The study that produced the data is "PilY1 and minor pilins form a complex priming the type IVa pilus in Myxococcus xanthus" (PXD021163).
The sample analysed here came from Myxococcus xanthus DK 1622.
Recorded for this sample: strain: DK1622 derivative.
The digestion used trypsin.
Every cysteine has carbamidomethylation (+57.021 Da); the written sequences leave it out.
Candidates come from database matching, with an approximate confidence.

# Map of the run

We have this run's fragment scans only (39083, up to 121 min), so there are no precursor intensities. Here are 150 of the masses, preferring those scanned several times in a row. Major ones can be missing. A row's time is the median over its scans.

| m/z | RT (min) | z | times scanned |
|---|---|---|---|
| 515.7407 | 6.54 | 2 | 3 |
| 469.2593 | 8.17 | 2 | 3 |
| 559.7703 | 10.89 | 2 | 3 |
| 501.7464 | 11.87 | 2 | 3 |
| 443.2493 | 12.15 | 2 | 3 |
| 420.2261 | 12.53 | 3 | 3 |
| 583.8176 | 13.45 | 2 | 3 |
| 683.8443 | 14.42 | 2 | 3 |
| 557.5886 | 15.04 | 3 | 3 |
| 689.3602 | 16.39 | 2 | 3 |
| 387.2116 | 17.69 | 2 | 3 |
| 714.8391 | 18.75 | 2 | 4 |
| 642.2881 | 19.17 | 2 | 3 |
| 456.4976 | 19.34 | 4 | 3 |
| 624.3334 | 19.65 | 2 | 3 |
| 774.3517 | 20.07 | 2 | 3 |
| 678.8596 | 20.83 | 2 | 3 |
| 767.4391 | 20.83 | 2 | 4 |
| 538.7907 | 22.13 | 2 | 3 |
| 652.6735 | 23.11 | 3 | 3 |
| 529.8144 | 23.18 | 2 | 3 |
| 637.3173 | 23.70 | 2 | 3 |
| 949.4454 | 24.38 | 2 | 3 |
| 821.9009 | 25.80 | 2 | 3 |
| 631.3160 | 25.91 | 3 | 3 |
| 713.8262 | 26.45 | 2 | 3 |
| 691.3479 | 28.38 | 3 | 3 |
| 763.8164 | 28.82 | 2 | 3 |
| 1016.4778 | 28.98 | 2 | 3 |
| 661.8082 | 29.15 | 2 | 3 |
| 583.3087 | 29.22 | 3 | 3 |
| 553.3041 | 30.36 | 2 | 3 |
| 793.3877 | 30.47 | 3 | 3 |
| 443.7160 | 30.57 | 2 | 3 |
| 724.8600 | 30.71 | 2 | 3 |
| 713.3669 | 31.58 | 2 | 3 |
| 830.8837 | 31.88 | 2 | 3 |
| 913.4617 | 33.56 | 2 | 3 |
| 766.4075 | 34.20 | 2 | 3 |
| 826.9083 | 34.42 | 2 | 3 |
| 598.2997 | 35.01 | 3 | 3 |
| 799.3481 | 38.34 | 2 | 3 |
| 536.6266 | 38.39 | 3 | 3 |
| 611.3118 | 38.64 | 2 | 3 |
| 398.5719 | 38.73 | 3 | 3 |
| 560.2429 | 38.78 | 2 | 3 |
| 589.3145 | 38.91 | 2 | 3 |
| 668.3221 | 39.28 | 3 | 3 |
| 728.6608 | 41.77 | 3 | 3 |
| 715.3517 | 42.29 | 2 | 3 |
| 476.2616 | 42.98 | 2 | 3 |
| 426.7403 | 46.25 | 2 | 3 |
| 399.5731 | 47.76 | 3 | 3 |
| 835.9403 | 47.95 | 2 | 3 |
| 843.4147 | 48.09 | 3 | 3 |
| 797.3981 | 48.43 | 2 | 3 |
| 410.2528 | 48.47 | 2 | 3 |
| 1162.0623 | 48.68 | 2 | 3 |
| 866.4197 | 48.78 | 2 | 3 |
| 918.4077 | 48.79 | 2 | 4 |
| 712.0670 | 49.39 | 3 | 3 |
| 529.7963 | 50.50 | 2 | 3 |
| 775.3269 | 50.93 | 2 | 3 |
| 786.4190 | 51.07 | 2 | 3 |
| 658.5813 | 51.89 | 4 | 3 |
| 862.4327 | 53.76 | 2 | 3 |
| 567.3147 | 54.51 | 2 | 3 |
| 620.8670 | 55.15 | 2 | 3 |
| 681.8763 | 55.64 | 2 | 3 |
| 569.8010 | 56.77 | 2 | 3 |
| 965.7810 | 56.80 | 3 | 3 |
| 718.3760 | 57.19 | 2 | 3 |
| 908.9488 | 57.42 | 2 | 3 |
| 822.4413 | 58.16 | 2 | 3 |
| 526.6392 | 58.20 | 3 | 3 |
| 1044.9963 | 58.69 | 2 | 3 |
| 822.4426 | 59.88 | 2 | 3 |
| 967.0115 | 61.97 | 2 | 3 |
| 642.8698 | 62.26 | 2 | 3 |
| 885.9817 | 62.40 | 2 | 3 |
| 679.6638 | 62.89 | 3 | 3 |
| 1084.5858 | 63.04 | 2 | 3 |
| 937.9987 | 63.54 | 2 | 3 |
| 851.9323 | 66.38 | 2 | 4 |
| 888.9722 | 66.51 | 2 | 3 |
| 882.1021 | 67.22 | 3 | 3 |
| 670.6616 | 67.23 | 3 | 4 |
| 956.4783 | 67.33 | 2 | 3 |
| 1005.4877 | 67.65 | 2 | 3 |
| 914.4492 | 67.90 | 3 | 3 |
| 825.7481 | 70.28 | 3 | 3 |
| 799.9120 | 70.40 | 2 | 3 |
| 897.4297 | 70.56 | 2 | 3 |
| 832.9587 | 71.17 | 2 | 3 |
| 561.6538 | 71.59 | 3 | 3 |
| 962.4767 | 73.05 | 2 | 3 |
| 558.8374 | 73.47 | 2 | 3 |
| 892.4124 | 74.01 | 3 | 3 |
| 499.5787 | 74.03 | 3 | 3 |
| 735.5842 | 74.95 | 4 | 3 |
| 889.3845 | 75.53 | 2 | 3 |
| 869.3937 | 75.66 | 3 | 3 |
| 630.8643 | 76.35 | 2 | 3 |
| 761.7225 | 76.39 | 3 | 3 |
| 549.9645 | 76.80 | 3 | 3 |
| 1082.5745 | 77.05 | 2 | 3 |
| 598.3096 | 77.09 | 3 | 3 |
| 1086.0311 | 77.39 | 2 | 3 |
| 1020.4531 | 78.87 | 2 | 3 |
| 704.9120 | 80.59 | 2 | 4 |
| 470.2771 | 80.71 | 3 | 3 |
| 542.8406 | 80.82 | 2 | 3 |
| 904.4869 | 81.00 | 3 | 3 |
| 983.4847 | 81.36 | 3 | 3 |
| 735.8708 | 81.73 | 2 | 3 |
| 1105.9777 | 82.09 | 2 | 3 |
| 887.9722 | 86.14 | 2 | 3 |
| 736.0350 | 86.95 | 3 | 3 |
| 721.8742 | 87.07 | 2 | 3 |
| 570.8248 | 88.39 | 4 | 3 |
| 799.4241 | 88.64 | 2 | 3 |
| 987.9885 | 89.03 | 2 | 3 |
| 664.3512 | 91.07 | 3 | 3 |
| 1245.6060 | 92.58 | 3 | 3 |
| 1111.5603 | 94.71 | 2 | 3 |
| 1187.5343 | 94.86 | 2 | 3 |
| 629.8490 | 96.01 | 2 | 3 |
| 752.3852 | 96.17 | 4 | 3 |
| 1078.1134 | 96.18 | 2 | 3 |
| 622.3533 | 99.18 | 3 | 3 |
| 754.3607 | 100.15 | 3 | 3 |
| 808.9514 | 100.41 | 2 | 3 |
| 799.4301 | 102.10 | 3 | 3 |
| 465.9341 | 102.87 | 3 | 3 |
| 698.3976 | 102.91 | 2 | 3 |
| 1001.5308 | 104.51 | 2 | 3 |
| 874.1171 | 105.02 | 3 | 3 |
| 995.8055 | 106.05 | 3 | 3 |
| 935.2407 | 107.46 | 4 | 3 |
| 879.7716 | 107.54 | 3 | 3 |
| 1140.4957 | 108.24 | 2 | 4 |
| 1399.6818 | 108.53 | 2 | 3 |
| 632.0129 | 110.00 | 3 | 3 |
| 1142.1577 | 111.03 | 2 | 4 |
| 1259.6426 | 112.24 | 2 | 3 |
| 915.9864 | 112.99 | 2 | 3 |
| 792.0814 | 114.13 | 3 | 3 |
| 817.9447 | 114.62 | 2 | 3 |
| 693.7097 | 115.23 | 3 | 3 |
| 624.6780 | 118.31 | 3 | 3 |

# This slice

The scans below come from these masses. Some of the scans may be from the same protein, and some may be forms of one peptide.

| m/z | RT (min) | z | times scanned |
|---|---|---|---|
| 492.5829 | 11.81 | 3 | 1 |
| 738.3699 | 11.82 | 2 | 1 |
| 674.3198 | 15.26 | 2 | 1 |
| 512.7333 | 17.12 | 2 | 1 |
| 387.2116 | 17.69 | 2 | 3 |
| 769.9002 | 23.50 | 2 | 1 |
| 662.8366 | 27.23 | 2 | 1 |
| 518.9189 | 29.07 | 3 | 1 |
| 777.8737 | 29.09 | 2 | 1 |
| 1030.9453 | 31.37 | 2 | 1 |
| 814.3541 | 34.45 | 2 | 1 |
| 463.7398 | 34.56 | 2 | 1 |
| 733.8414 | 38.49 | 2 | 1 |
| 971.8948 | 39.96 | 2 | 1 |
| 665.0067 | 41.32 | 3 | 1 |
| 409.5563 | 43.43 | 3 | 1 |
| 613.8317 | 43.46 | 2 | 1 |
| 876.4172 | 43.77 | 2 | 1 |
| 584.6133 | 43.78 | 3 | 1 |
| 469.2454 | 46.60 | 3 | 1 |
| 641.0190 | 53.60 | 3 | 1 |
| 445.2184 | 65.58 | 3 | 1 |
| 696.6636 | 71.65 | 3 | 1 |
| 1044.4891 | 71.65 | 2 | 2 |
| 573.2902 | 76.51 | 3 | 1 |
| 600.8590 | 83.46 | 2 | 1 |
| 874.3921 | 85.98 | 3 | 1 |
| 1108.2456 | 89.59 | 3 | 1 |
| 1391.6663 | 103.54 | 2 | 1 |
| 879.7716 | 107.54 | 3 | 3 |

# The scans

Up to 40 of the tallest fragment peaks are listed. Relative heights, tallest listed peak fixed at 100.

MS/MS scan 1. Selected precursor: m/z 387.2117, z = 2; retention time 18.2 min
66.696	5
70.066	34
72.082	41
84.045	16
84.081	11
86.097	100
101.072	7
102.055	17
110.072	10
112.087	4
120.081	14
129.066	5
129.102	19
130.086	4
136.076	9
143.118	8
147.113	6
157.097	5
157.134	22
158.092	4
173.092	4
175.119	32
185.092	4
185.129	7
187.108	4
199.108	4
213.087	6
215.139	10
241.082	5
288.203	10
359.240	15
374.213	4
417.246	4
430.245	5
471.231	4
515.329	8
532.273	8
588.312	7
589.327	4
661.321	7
Best match: EEGVALR (prob. 0.65)
Annotated peaks: 72.082 imm(V), 84.045 imm(E-H2O), 86.097 imm(L/I), 102.055 a1+, 112.087 imm(R-NH3), 129.102 internal-GV-CO, 157.097 internal-GV, 157.134 internal-AL-CO, 158.092 y1-NH3+, 175.119 y1+, 185.129 internal-AL, 241.082 b2-H2O+, 288.203 y2+, 359.240 y3+, 515.329 y5+

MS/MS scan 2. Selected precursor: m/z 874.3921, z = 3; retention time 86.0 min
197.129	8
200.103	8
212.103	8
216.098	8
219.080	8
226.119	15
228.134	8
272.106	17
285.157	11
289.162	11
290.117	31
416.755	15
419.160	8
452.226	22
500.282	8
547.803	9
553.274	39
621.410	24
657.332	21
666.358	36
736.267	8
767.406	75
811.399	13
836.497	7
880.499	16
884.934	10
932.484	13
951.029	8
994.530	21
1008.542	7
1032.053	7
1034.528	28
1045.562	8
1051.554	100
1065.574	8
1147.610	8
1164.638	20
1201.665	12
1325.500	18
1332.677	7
Best match: unknown

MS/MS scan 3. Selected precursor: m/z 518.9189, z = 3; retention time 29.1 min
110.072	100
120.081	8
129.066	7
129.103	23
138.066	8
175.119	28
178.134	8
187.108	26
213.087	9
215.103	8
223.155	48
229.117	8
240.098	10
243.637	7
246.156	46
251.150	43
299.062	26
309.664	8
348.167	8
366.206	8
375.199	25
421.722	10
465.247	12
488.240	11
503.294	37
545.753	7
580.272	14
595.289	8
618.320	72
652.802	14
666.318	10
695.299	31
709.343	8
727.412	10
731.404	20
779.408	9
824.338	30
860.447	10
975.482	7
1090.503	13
Best match: HLDVDDEIDKEAR (prob. 0.99)
Annotated peaks: 110.072 imm(H), 175.119 y1+, 187.108 internal-DV-CO, 215.103 internal-DV, 223.155 a2+, 229.117 internal-LD, 243.637 y4-NH3++, 246.156 y2+, 251.150 b2+, 309.664 y5++, 348.167 b3-H2O+, 366.206 y6++, 375.199 y3+, 421.722 y7-H2O++, 465.247 b4+, 488.240 y8++, 503.294 y4+, 545.753 y9++, 580.272 b5+, 595.289 y10++, 618.320 y5+, 652.802 y11++, 695.299 b6+, 709.343 y12++, 731.404 y6+, 824.338 b7+, 860.447 y7+, 975.482 y8+, 1090.503 y9+

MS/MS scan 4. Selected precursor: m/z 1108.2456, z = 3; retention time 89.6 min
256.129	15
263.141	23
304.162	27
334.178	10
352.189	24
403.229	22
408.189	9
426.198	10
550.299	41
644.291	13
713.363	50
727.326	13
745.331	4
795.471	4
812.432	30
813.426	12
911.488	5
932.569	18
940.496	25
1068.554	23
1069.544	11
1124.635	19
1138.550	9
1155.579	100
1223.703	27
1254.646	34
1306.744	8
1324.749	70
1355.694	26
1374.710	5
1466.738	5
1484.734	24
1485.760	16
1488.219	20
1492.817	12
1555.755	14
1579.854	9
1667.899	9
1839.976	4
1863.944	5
Best match: SILTDPIRVEVTPASSTAETVSQQVYFVER (prob. 0.99)
Annotated peaks: 256.129 internal-PAS, 263.141 internal-VY, 304.162 y2+, 403.229 y3+, 550.299 y4+, 713.363 y5+, 812.432 y6+, 911.488 b18-NH3++, 940.496 y7+, 1068.554 y8+, 1124.635 b10+, 1138.550 y9-NH3+, 1155.579 y9+, 1223.703 b11+, 1254.646 y10+, 1306.744 b12-H2O+, 1324.749 b12+, 1355.694 y11+, 1466.738 y12-H2O+, 1484.734 y12+, 1492.817 b14+, 1555.755 y13+, 1579.854 b15+

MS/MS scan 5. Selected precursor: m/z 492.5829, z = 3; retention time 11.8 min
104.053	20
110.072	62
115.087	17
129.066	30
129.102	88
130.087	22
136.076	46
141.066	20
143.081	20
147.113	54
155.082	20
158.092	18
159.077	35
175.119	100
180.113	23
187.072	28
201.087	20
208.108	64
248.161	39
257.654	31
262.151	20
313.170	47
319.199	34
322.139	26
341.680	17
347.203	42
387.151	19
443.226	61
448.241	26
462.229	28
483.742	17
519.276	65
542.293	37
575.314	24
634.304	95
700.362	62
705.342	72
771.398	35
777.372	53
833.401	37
Best match: KAQDVTGAADAEATK (prob. 0.99)
Annotated peaks: 115.087 internal-AA-CO, 129.066 internal-GA, 129.102 y1-H2O+, 130.087 y1-NH3+, 141.066 internal-TG-H2O, 143.081 internal-AA, 147.113 y1+, 159.077 internal-TG, 187.072 internal-AD, 201.087 internal-AE, 248.161 y2+, 313.170 b6-H2O++, 319.199 y3+, 341.680 b7-H2O++, 387.151 internal-ADAE, 443.226 b4+, 448.241 y4+, 519.276 y5+, 542.293 b5+, 634.304 y6+, 700.362 b7+, 705.342 y7+, 771.398 b8+, 833.401 y9+

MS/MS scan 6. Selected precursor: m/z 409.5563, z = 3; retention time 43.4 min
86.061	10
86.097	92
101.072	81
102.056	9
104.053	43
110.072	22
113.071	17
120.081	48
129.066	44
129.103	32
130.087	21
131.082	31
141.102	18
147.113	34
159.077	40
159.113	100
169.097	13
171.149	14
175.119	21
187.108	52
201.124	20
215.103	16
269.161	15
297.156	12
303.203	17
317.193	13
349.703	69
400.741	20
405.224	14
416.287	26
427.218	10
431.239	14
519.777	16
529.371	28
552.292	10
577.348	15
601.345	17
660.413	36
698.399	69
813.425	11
Best match: GASVVDPGLHFK (prob. 0.99)
Annotated peaks: 86.097 imm(L/I), 101.072 a2+, 110.072 imm(H), 120.081 imm(F), 129.066 b2+, 129.103 y1-H2O+, 130.087 y1-NH3+, 131.082 internal-AS-CO, 147.113 y1+, 159.077 internal-AS, 159.113 internal-SV-CO, 169.097 internal-SV-H2O, 187.108 internal-SV, 215.103 internal-VD, 297.156 b4-H2O+, 349.703 y6++, 405.224 internal-PGLH, 431.239 y3+, 552.292 internal-PGLHF, 601.345 y5+, 698.399 y6+, 813.425 y7+

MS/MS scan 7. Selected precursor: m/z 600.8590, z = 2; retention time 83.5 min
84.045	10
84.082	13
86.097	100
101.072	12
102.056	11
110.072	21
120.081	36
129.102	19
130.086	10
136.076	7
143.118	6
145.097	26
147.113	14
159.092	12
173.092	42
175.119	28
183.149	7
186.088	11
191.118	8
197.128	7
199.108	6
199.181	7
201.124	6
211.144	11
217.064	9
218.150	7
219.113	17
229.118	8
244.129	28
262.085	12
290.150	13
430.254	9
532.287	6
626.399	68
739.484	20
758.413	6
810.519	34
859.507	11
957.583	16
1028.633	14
Best match: TAAFALPILQR (prob. 0.99)
Annotated peaks: 84.045 imm(Q-NH3), 86.097 imm(L/I), 101.072 imm(Q), 120.081 imm(F), 145.097 a2+, 173.092 b2+, 175.119 y1+, 183.149 internal-LP-CO, 191.118 internal-AF-CO, 211.144 internal-LP, 219.113 internal-AF, 244.129 b3+, 290.150 internal-AAF, 626.399 y5+, 739.484 y6+, 810.519 y7+, 957.583 y8+, 1028.633 y9+

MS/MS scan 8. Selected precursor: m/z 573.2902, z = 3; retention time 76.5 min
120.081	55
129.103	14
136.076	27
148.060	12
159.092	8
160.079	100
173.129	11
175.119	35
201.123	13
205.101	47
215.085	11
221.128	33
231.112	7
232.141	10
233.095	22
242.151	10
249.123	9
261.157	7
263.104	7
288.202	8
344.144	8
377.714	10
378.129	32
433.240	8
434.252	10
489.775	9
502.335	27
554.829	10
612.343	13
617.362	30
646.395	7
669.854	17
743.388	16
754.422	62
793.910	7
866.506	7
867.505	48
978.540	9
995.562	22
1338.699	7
Best match: MTFDDLQLHDTLLR (prob. 0.99)
Annotated peaks: 120.081 imm(F), 175.119 y1+, 205.101 a2+, 215.085 b2-H2O+, 221.128 internal-TF-CO, 231.112 internal-TF-H2O, 233.095 b2+, 242.151 internal-LQ, 249.123 internal-TF, 263.104 internal-FD, 288.202 y2+, 344.144 internal-DDL, 377.714 y6++, 378.129 internal-FDD, 434.252 y7++, 489.775 y8-NH3++, 502.335 y4+, 554.829 y9++, 612.343 y10++, 617.362 y5+, 669.854 y11++, 743.388 y12++, 754.422 y6+, 793.910 y13++, 867.505 y7+, 978.540 y8-NH3+, 995.562 y8+, 1338.699 y11+

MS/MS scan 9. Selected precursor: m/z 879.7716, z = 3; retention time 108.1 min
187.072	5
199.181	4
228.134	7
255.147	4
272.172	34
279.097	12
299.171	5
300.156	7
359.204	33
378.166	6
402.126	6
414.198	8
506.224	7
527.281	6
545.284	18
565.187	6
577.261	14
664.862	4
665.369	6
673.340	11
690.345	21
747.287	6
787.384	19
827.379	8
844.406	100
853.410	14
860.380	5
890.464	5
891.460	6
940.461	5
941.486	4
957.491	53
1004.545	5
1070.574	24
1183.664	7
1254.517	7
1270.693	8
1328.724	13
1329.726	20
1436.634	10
Best match: not identified

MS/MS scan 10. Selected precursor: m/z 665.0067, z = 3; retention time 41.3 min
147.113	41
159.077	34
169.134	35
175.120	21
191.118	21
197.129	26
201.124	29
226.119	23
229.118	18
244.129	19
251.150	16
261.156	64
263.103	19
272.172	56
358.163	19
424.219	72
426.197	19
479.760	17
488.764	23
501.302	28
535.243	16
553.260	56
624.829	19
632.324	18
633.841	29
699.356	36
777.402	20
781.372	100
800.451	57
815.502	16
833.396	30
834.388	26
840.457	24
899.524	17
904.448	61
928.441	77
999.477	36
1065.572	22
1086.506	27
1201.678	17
Best match: LKHLQEGTSAFDIEYNK (prob. 0.99)
Annotated peaks: 147.113 y1+, 159.077 internal-GT, 201.124 internal-DI-CO, 229.118 internal-DI, 244.129 y2-NH3+, 251.150 internal-HL, 261.156 y2+, 263.103 internal-FD, 358.163 internal-DIE, 424.219 y3+, 488.764 b9-H2O++, 553.260 y4+, 781.372 y6+, 928.441 y7+, 999.477 y8+, 1065.572 b10+, 1086.506 y9+

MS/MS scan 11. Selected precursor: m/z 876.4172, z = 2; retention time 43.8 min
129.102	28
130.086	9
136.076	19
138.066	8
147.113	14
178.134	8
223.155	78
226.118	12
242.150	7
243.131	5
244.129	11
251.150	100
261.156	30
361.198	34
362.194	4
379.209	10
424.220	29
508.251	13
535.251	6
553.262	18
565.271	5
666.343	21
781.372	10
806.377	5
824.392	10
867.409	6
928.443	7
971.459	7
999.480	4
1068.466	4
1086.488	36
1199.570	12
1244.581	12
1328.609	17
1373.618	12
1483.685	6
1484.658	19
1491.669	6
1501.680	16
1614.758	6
Relative to scan 10, the neutral mass is about 241.18 Da lighter. Recurring here: that scan's y1+, y2+, y3+, y4+, y6+, y7+ and y8+. Shifted by that mass: that scan's b10+ to 824.392 (b8+ here).
Best match: HLQEGTSAFDIEYNK (prob. 0.99)
Annotated peaks: 129.102 y1-H2O+, 130.086 y1-NH3+, 136.076 imm(Y), 147.113 y1+, 223.155 a2+, 242.150 internal-LQ, 244.129 y2-NH3+, 251.150 b2+, 261.156 y2+, 361.198 b3-H2O+, 379.209 b3+, 424.220 y3+, 508.251 b4+, 535.251 y4-H2O+, 553.262 y4+, 565.271 b5+, 666.343 y5+, 781.372 y6+, 806.377 b8-H2O+, 824.392 b8+, 867.409 p-H2O++, 928.443 y7+, 971.459 b9+, 999.480 y8+, 1068.466 b10-H2O+, 1086.488 b10+, 1199.570 b11+, 1244.581 y11+, 1328.609 b12+, 1373.618 y12+, 1484.658 y13-NH3+, 1491.669 b13+, 1501.680 y13+, 1614.758 y14+

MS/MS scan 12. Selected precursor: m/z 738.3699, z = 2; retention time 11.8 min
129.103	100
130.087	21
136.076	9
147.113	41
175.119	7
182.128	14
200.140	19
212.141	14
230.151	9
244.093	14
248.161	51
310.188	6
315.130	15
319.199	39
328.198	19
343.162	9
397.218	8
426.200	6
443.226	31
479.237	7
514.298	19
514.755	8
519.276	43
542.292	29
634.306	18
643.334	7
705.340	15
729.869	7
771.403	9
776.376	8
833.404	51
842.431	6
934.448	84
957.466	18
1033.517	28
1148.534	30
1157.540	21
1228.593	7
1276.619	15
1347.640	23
The same neutral mass as scan 5, in a different charge state and at about the same time. Recurring here: scan 5's b8+, y1+, y2+, y3+, y5+, y6+, y7+ and y9+.
Best match: KAQDVTGAADAEATK (prob. 0.99)
Annotated peaks: 129.103 y1-H2O+, 130.087 y1-NH3+, 147.113 y1+, 182.128 b2-H2O+, 200.140 b2+, 230.151 y2-H2O+, 244.093 internal-QD, 248.161 y2+, 310.188 b3-H2O+, 315.130 internal-AQD, 319.199 y3+, 328.198 b3+, 343.162 internal-QDV, 426.200 b4-NH3+, 443.226 b4+, 479.237 b10++, 514.298 a5+, 514.755 b11++, 519.276 y5+, 542.292 b5+, 634.306 y6+, 643.334 b6+, 705.340 y7+, 729.869 p-NH3++, 771.403 b8+, 776.376 y8+, 833.404 y9+, 842.431 b9+, 934.448 y10+, 957.466 b10+, 1033.517 y11+, 1148.534 y12+, 1157.540 b12+, 1228.593 b13+, 1276.619 y13+, 1347.640 y14+

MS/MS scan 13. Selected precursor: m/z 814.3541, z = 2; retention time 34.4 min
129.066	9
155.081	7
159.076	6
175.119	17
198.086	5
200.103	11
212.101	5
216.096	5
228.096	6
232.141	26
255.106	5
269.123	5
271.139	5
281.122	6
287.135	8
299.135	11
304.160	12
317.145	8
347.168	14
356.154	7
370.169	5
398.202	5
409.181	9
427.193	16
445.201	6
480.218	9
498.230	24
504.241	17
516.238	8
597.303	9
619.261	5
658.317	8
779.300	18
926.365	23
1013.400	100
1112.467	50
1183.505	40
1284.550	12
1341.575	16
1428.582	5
Best match: AGASGTAVSFCDAEER (prob. 0.99)
Annotated peaks: 129.066 b2+, 159.076 internal-AS, 175.119 y1+, 198.086 internal-GAS-H2O, 200.103 b3+, 216.096 internal-GAS, 269.123 b4-H2O+, 287.135 b4+, 304.160 y2+, 317.145 internal-ASGT, 427.193 b6-H2O+, 445.201 b6+, 498.230 b7-H2O+, 504.241 y4+, 516.238 b7+, 597.303 b8-H2O+, 619.261 y5+, 779.300 y6+, 926.365 y7+, 1013.400 y8+, 1112.467 y9+, 1183.505 y10+, 1284.550 y11+, 1341.575 y12+

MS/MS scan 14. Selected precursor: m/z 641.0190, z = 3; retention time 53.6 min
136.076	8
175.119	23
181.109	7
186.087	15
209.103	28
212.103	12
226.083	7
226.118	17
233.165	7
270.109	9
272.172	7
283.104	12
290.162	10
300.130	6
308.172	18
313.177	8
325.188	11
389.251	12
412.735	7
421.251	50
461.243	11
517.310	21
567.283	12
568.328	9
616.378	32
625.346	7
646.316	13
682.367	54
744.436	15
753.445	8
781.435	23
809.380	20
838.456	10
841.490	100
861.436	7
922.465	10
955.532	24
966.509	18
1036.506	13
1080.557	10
Best match: HAVIFGGVGQNPQVQTLR (prob. 0.99)
Annotated peaks: 175.119 y1+, 181.109 a2+, 186.087 internal-GQ, 209.103 b2+, 212.103 internal-NP, 226.118 internal-PQ, 290.162 b3-H2O+, 300.130 internal-GQN, 308.172 b3+, 313.177 b6++, 325.188 internal-PQV, 389.251 y3+, 412.735 y7-NH3++, 517.310 y4+, 568.328 b5+, 616.378 y5+, 625.346 b6+, 682.367 b7+, 744.436 y6+, 753.445 a8+, 781.435 b8+, 838.456 b9+, 841.490 y7+, 955.532 y8+, 966.509 b10+, 1080.557 b11+
Probable co-eluting peptide: FPNLYVENER, charge 2, m/z 640.82; its peaks: 646.316 y5+, 809.380 y6+, 922.465 y7+, 1036.506 y8+

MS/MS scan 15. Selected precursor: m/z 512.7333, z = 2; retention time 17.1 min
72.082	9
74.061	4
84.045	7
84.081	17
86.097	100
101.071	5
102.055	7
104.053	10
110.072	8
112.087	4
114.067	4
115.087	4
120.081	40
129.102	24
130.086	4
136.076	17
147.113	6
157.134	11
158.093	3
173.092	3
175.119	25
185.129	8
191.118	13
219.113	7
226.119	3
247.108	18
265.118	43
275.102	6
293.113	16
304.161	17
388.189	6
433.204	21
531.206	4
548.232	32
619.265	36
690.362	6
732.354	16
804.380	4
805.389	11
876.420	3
Best match: EYLAN(deam)EER (prob. 0.99)
Annotated peaks: 84.045 imm(E-H2O), 86.097 imm(L/I), 102.055 a1+, 112.087 imm(R-NH3), 136.076 imm(Y), 157.134 internal-LA-CO, 158.093 y1-NH3+, 175.119 y1+, 185.129 internal-LA, 265.118 a2+, 275.102 b2-H2O+, 293.113 b2+, 304.161 y2+, 388.189 b3-H2O+, 433.204 y3+, 531.206 y4-NH3+, 548.232 y4+, 619.265 y5+, 732.354 y6+

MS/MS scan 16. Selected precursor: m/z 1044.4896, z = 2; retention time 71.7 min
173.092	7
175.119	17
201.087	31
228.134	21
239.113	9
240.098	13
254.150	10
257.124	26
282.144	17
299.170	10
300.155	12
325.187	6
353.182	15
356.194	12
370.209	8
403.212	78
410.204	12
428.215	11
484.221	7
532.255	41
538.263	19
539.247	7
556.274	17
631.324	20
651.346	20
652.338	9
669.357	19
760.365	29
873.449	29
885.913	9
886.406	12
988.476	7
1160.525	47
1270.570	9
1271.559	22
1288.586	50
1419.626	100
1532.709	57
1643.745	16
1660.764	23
Best match: EAVQQLMQDGDIEVEPMR (prob. 0.99)
Annotated peaks: 173.092 a2+, 175.119 y1+, 201.087 b2+, 228.134 internal-VQ, 257.124 internal-QQ, 282.144 b3-H2O+, 299.170 internal-AVQ, 300.155 b3+, 356.194 internal-VQQ, 370.209 internal-QQL, 403.212 y3+, 410.204 b4-H2O+, 428.215 b4+, 532.255 y4+, 538.263 b5-H2O+, 539.247 b5-NH3+, 556.274 b5+, 631.324 y5+, 651.346 b6-H2O+, 669.357 b6+, 760.365 y6+, 873.449 y7+, 885.913 y15-H2O++, 886.406 y15-NH3++, 988.476 y8+, 1160.525 y10+, 1270.570 y11-H2O+, 1271.559 y11-NH3+, 1288.586 y11+, 1419.626 y12+, 1532.709 y13+, 1643.745 y14-NH3+, 1660.764 y14+

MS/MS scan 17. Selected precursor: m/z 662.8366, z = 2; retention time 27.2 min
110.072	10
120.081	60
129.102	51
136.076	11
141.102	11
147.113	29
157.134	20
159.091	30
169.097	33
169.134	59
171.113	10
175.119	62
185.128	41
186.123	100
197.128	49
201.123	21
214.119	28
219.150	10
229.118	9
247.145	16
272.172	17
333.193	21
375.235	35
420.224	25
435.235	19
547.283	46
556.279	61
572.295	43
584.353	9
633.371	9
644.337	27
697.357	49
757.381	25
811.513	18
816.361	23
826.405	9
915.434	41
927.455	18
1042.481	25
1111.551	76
Best match: NVPVVEDHPYR (prob. 0.99)
Annotated peaks: 110.072 imm(H), 136.076 imm(Y), 169.134 internal-VP-CO, 175.119 y1+, 186.123 a2+, 197.128 internal-VP, 201.123 internal-VE-CO, 214.119 b2+, 229.118 internal-VE, 435.235 y3+, 556.279 y9++, 572.295 y4+, 816.361 y6+, 915.434 y7+, 1111.551 y9+

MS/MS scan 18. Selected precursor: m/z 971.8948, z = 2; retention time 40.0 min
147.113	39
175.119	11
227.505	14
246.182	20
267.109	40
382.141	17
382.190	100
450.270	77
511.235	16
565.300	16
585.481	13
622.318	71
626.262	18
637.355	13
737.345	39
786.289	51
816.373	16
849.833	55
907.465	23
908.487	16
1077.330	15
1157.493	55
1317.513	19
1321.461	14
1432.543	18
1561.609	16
Best match: no peptide assigned

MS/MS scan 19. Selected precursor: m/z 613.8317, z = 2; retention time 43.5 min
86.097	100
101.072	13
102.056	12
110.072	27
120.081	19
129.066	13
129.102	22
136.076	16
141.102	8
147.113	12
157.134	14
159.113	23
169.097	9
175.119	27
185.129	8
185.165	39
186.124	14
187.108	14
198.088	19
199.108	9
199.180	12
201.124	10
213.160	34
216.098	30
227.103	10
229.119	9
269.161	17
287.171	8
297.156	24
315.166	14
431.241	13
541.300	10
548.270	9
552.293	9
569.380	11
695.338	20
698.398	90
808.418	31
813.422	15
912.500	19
Same neutral mass as scan 6, in a different charge state and at about the same time. Shared peaks include that scan's b2+, y1+, y3+, y6+ and y7+.
Best match: GASVVDPGLHFK (prob. 0.99)
Annotated peaks: 86.097 imm(L/I), 101.072 a2+, 110.072 imm(H), 120.081 imm(F), 129.066 b2+, 129.102 y1-H2O+, 147.113 y1+, 159.113 internal-SV-CO, 169.097 internal-SV-H2O, 187.108 internal-SV, 198.088 b3-H2O+, 216.098 b3+, 287.171 a4+, 297.156 b4-H2O+, 315.166 b4+, 431.241 y3+, 552.293 internal-PGLHF, 698.398 y6+, 813.422 y7+, 912.500 y8+

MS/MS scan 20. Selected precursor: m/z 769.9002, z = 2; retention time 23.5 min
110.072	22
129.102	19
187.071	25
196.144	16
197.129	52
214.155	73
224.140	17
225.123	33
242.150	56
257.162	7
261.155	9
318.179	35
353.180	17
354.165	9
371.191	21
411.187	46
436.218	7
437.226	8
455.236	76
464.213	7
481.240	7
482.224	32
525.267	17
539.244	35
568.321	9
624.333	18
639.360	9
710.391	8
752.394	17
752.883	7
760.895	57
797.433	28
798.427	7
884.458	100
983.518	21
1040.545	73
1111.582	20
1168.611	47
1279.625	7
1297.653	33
Best match: QLEGAGVSSAAIHGNK (prob. 0.99)
Annotated peaks: 110.072 imm(H), 129.102 y1-H2O+, 187.071 internal-EG, 214.155 a2+, 224.140 b2-H2O+, 225.123 b2-NH3+, 242.150 b2+, 261.155 y2+, 318.179 y3+, 353.180 b3-H2O+, 354.165 b3-NH3+, 371.191 b3+, 411.187 b4-NH3+, 437.226 y4-H2O+, 455.236 y4+, 481.240 b5-H2O+, 482.224 b5-NH3+, 539.244 b6-NH3+, 568.321 y5+, 639.360 y6+, 710.391 y7+, 760.895 p-H2O++, 797.433 y8+, 884.458 y9+, 983.518 y10+, 1040.545 y11+, 1111.582 y12+, 1168.611 y13+, 1279.625 y14-H2O+, 1297.653 y14+

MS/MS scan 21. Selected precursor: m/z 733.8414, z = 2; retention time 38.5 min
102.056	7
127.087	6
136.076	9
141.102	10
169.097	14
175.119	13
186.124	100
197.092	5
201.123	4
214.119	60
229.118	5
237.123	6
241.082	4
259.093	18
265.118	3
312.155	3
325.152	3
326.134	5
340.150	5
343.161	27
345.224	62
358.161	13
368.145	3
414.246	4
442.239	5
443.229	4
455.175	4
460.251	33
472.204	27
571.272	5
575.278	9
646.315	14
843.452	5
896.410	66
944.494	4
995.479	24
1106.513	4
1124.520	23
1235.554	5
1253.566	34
Best match: NVEEVYSADN(deam)GLR (prob. 0.99)
Annotated peaks: 102.056 imm(E), 136.076 imm(Y), 175.119 y1+, 186.124 a2+, 197.092 b2-NH3+, 201.123 internal-VE-CO, 214.119 b2+, 229.118 internal-VE, 241.082 internal-EE-H2O, 259.093 internal-EE, 325.152 b3-H2O+, 326.134 b3-NH3+, 340.150 internal-VEE-H2O, 343.161 b3+, 345.224 y3+, 358.161 internal-VEE, 442.239 y4-H2O+, 443.229 y4-NH3+, 455.175 b4-NH3+, 460.251 y4+, 472.204 b4+, 571.272 b5+, 575.278 y5+, 646.315 y6+, 896.410 y8+, 995.479 y9+, 1106.513 y10-H2O+, 1124.520 y10+, 1235.554 y11-H2O+, 1253.566 y11+

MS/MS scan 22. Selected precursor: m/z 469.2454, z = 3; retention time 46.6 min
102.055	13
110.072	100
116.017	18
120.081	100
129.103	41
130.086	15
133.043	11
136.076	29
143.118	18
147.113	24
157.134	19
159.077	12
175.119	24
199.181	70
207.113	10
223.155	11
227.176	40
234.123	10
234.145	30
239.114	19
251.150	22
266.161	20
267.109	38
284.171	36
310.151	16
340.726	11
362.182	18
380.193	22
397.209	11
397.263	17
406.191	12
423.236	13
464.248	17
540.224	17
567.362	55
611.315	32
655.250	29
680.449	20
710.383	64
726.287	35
Best match: no confident match

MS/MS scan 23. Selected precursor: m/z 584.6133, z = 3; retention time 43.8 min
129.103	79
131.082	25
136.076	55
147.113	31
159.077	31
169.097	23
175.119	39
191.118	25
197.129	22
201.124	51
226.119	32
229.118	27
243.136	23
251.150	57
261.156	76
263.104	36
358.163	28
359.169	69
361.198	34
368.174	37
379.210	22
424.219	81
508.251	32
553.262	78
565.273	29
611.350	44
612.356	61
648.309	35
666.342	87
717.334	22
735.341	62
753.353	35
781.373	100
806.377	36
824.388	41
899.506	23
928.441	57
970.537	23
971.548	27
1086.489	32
The same neutral mass as scan 11, in a different charge state and at about the same time. Recurring here: scan 11's b10+, y1+, y2+, y3+, y4+, y5+, y6+ and y7+.
Best match: HLQEGTSAFDIEYNK (prob. 0.99)
Annotated peaks: 129.103 y1-H2O+, 131.082 y2++, 136.076 imm(Y), 147.113 y1+, 159.077 internal-GT, 201.124 internal-DI-CO, 229.118 internal-DI, 243.136 internal-IE, 251.150 b2+, 261.156 y2+, 263.104 internal-FD, 358.163 internal-DIE, 361.198 b3-H2O+, 368.174 b7-H2O++, 379.210 b3+, 424.219 y3+, 508.251 b4+, 553.262 y4+, 565.273 b5+, 648.309 b6-H2O+, 666.342 y5+, 735.341 b7-H2O+, 753.353 b7+, 781.373 y6+, 806.377 b8-H2O+, 824.388 b8+, 928.441 y7+, 1086.489 b10+

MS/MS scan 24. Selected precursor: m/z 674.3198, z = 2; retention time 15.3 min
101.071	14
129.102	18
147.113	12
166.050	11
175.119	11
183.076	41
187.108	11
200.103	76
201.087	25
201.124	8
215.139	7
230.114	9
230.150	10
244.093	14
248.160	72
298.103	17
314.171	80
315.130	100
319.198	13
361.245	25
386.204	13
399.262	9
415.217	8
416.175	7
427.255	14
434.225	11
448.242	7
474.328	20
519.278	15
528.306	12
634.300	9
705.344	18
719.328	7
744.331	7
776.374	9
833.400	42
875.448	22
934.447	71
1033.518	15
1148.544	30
Against scan 12, this peptide measures about 128.10 Da lighter. The peaks in common include that scan's y5+, y6+, y7+, y8+, y9+, y10+, y11+ and y12+. Moved by the same mass: scan 12's b3+ to 200.103 (b2+ here), b4+ to 315.130 (b3+ here).
Best match: AQDVTGAADAEATK (prob. 0.90)
Annotated peaks: 101.071 imm(Q), 129.102 y1-H2O+, 147.113 y1+, 183.076 b2-NH3+, 200.103 b2+, 201.087 internal-AE, 201.124 internal-VT, 230.114 internal-TGA, 230.150 y2-H2O+, 244.093 internal-QD, 248.160 y2+, 298.103 b3-NH3+, 315.130 b3+, 319.198 y3+, 448.242 y4+, 519.278 y5+, 634.300 y6+, 705.344 y7+, 776.374 y8+, 833.400 y9+, 934.447 y10+, 1033.518 y11+, 1148.544 y12+

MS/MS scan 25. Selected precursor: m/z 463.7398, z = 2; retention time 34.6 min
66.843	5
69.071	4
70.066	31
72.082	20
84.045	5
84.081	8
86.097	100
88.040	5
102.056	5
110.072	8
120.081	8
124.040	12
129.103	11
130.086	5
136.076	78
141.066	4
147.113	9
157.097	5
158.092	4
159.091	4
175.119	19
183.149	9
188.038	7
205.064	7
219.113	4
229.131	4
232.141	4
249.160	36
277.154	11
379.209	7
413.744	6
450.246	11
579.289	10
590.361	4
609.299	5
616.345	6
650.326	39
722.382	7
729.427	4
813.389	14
Best match: IYAEAFGR (prob. 0.99)
Annotated peaks: 84.045 imm(E-H2O), 86.097 imm(L/I), 102.056 imm(E), 120.081 imm(F), 136.076 imm(Y), 158.092 y1-NH3+, 175.119 y1+, 219.113 internal-AF, 232.141 y2+, 249.160 a2+, 277.154 b2+, 379.209 y3+, 450.246 y4+, 579.289 y5+, 650.326 y6+, 813.389 y7+

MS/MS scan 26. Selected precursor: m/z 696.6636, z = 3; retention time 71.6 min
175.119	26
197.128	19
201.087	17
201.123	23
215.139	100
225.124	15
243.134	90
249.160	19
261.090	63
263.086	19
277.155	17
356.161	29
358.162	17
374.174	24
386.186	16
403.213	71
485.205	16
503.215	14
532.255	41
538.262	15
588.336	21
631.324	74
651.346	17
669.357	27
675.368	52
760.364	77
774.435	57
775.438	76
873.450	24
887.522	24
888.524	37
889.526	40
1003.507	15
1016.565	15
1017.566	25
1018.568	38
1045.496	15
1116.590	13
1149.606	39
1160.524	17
Same neutral mass as scan 16, in a different charge state and at about the same time. Shared peaks include that scan's b6+, y1+, y3+, y4+, y5+, y6+, y7+ and y10+.
Best match: EAVQQLMQDGDIEVEPMR (prob. 0.99)
Annotated peaks: 175.119 y1+, 201.087 b2+, 358.162 internal-DIE, 386.186 y3-NH3+, 403.213 y3+, 532.255 y4+, 538.262 b5-H2O+, 631.324 y5+, 651.346 b6-H2O+, 669.357 b6+, 760.364 y6+, 873.450 y7+, 1045.496 y9+, 1160.524 y10+
Probable co-eluting peptide: ELMEIVSGAEALK, charge 2, m/z 695.37; its peaks: 243.134 b2+, 374.174 b3+, 503.215 b4+, 588.336 y6+, 675.368 y7+, 774.435 y8+, 887.522 y9+, 1016.565 y10+

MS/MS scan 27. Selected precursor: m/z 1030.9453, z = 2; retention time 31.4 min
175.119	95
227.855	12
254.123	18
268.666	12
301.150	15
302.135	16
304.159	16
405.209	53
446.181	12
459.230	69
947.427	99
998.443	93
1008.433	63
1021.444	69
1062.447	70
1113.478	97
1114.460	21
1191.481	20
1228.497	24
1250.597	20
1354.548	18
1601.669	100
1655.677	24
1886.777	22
Best match: STNRPFEDDEYTAETER as its M+1 isotope (prob. 0.99)
Annotated peaks: 175.119 y1+, 302.135 internal-TAE, 304.159 y2+, 405.209 y3+, 459.230 b4+, 947.427 b8+, 998.443 y8+, 1021.444 p-H2O++, 1062.447 b9+, 1113.478 y9+, 1191.481 b10+, 1228.497 y10+, 1354.548 b11+, 1601.669 y13+, 1655.677 b14+

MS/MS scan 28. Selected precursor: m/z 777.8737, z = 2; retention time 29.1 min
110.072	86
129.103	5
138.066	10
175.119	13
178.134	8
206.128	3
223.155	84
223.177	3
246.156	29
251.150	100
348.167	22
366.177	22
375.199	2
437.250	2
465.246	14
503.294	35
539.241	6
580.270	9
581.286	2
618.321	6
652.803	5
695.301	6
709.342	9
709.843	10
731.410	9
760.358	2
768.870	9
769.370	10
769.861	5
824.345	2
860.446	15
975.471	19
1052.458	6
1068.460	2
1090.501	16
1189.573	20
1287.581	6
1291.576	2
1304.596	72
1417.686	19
Same neutral mass as scan 3, in a different charge state and at about the same time. Recurring here: scan 3's y4+, y5+, y6+, y7+, y8+, y9+, y11++ and y12++.
Best match: HLDVDDEIDKEAR (prob. 0.99)
Annotated peaks: 110.072 imm(H), 175.119 y1+, 223.155 a2+, 246.156 y2+, 251.150 b2+, 348.167 b3-H2O+, 366.177 b3+, 375.199 y3+, 437.250 a4+, 465.246 b4+, 503.294 y4+, 580.270 b5+, 618.321 y5+, 652.803 y11++, 695.301 b6+, 709.342 y12++, 709.843 y12++ 13C, 731.410 y6+, 768.870 p-H2O++, 769.370 p-H2O++ 13C, 824.345 b7+, 860.446 y7+, 975.471 y8+, 1052.458 b9+, 1090.501 y9+, 1189.573 y10+, 1287.581 y11-NH3+, 1291.576 b11-H2O+, 1304.596 y11+, 1417.686 y12+

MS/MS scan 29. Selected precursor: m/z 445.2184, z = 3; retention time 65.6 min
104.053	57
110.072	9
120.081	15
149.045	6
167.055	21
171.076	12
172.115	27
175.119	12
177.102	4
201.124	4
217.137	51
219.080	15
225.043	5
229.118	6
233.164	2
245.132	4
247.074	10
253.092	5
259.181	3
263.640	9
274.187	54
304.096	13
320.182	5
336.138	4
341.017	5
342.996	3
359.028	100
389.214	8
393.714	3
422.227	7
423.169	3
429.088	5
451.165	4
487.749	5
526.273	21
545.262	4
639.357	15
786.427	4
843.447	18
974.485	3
Best match: MLDMGFIHDVR (prob. 0.99)
Annotated peaks: 104.053 imm(M), 110.072 imm(H), 120.081 imm(F), 175.119 y1+, 201.124 internal-LD-CO, 217.137 a2+, 219.080 internal-DM-CO, 229.118 internal-LD, 245.132 b2+, 247.074 internal-DM, 253.092 internal-HD, 263.640 y4++, 274.187 y2+, 304.096 internal-DMG, 320.182 y5++, 336.138 internal-MGF, 389.214 y3+, 393.714 y6++, 422.227 y7++, 451.165 internal-DMGF, 487.749 y8++, 526.273 y4+, 545.262 y9++, 639.357 y5+, 786.427 y6+, 843.447 y7+, 974.485 y8+

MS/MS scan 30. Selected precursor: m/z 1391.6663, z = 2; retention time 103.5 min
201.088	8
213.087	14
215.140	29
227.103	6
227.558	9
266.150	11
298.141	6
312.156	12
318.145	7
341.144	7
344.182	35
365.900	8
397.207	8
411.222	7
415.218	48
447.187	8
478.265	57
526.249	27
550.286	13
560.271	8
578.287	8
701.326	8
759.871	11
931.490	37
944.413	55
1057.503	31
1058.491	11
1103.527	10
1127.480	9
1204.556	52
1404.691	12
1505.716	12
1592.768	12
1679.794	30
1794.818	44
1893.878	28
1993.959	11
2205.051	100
Best match: TLEAYPDVVDSSTSLFLGGESEFYR (prob. 0.99)
Annotated peaks: 201.088 internal-EA, 213.087 internal-PD, 215.140 b2+, 312.156 internal-PDV, 344.182 b3+, 397.207 b4-H2O+, 411.222 internal-PDVV, 415.218 b4+, 447.187 internal-AYPD, 526.249 internal-PDVVD, 550.286 a5+, 560.271 b5-H2O+, 578.287 b5+, 701.326 y5+, 944.413 y8+, 1057.503 y9+, 1103.527 b10+, 1204.556 y10+, 1404.691 y12+, 1505.716 y13+, 1592.768 y14+, 1679.794 y15+, 1794.818 y16+, 1893.878 y17+, 2205.051 y20+

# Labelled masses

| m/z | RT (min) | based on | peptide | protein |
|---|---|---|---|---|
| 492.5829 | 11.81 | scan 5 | KAQDVTGAADAEATK | hflC |
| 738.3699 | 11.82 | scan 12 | KAQDVTGAADAEATK | hflC |
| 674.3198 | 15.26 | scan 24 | AQDVTGAADAEATK | hflC |
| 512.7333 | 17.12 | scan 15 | EYLAN(deam)EER | DUF507 domain-containing protein (Q1D920) |
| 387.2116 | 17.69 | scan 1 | EEGVALR (uncertain) | ahpC, if the peptide is right |
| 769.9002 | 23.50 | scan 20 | QLEGAGVSSAAIHGNK | DEAD-box ATP-dependent RNA helicase RhpA (Q1D514) |
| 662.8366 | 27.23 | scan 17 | NVPVVEDHPYR | DEAD-box ATP-dependent RNA helicase RhpA (Q1D514) |
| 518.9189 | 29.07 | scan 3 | HLDVDDEIDKEAR | DUF507 domain-containing protein (Q1D920) |
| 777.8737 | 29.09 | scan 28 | HLDVDDEIDKEAR | DUF507 domain-containing protein (Q1D920) |
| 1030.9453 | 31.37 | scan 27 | STNRPFEDDEYTAETER as its M+1 isotope | hflC |
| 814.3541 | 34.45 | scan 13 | AGASGTAVSFCDAEER | DEAD-box ATP-dependent RNA helicase RhpA (Q1D514) |
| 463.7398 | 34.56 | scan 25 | IYAEAFGR | hflC |
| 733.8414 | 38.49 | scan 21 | NVEEVYSADN(deam)GLR | DUF507 domain-containing protein (Q1D920) |
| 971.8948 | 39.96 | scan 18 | no label | - |
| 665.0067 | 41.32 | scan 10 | LKHLQEGTSAFDIEYNK | DUF507 domain-containing protein (Q1D920) |
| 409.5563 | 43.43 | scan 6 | GASVVDPGLHFK | hflC |
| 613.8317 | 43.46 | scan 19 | GASVVDPGLHFK | hflC |
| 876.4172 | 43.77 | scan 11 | HLQEGTSAFDIEYNK | DUF507 domain-containing protein (Q1D920) |
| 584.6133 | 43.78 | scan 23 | HLQEGTSAFDIEYNK | DUF507 domain-containing protein (Q1D920) |
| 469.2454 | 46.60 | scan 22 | no label | - |
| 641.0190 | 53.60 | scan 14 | HAVIFGGVGQNPQVQTLR | DEAD-box ATP-dependent RNA helicase RhpA (Q1D514) |
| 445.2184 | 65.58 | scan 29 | MLDMGFIHDVR | DEAD-box ATP-dependent RNA helicase RhpA (Q1D514) |
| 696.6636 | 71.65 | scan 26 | EAVQQLMQDGDIEVEPMR | DUF507 domain-containing protein (Q1D920) |
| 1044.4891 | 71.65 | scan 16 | EAVQQLMQDGDIEVEPMR | DUF507 domain-containing protein (Q1D920) |
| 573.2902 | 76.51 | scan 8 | MTFDDLQLHDTLLR | DEAD-box ATP-dependent RNA helicase RhpA (Q1D514) |
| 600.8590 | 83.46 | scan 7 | TAAFALPILQR | DEAD-box ATP-dependent RNA helicase RhpA (Q1D514) |
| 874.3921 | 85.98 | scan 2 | no label | - |
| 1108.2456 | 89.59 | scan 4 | SILTDPIRVEVTPASSTAETVSQQVYFVER | DEAD-box ATP-dependent RNA helicase RhpA (Q1D514) |
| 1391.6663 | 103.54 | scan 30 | TLEAYPDVVDSSTSLFLGGESEFYR | hflC |
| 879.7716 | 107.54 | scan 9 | no label | - |

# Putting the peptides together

- Scans 3, 10, 11, 15, 16, 21, 23, 26 and 28: 6 peptides of DUF507 domain-containing protein (MXAN_2634, Q1D920). These scans cover residues 14-31, 45-52, 107-119, 129-141 and 144-160 of its 172 residues.
- Scans 4, 7, 8, 13, 14, 17, 20 and 29: 8 peptides of DEAD-box ATP-dependent RNA helicase RhpA (MXAN_4081, Q1D514). These scans cover residues 1-14, 52-62, 105-122, 160-170, 199-228, 263-278, 338-353 and 366-376 of its 501 residues.
- Scans 5, 6, 12, 19, 24, 25, 27 and 30: 6 peptides of Protein HflC (hflC, Q1D7J8). These scans cover residues 42-53, 138-154, 249-271 and 281-305 of its 313 residues.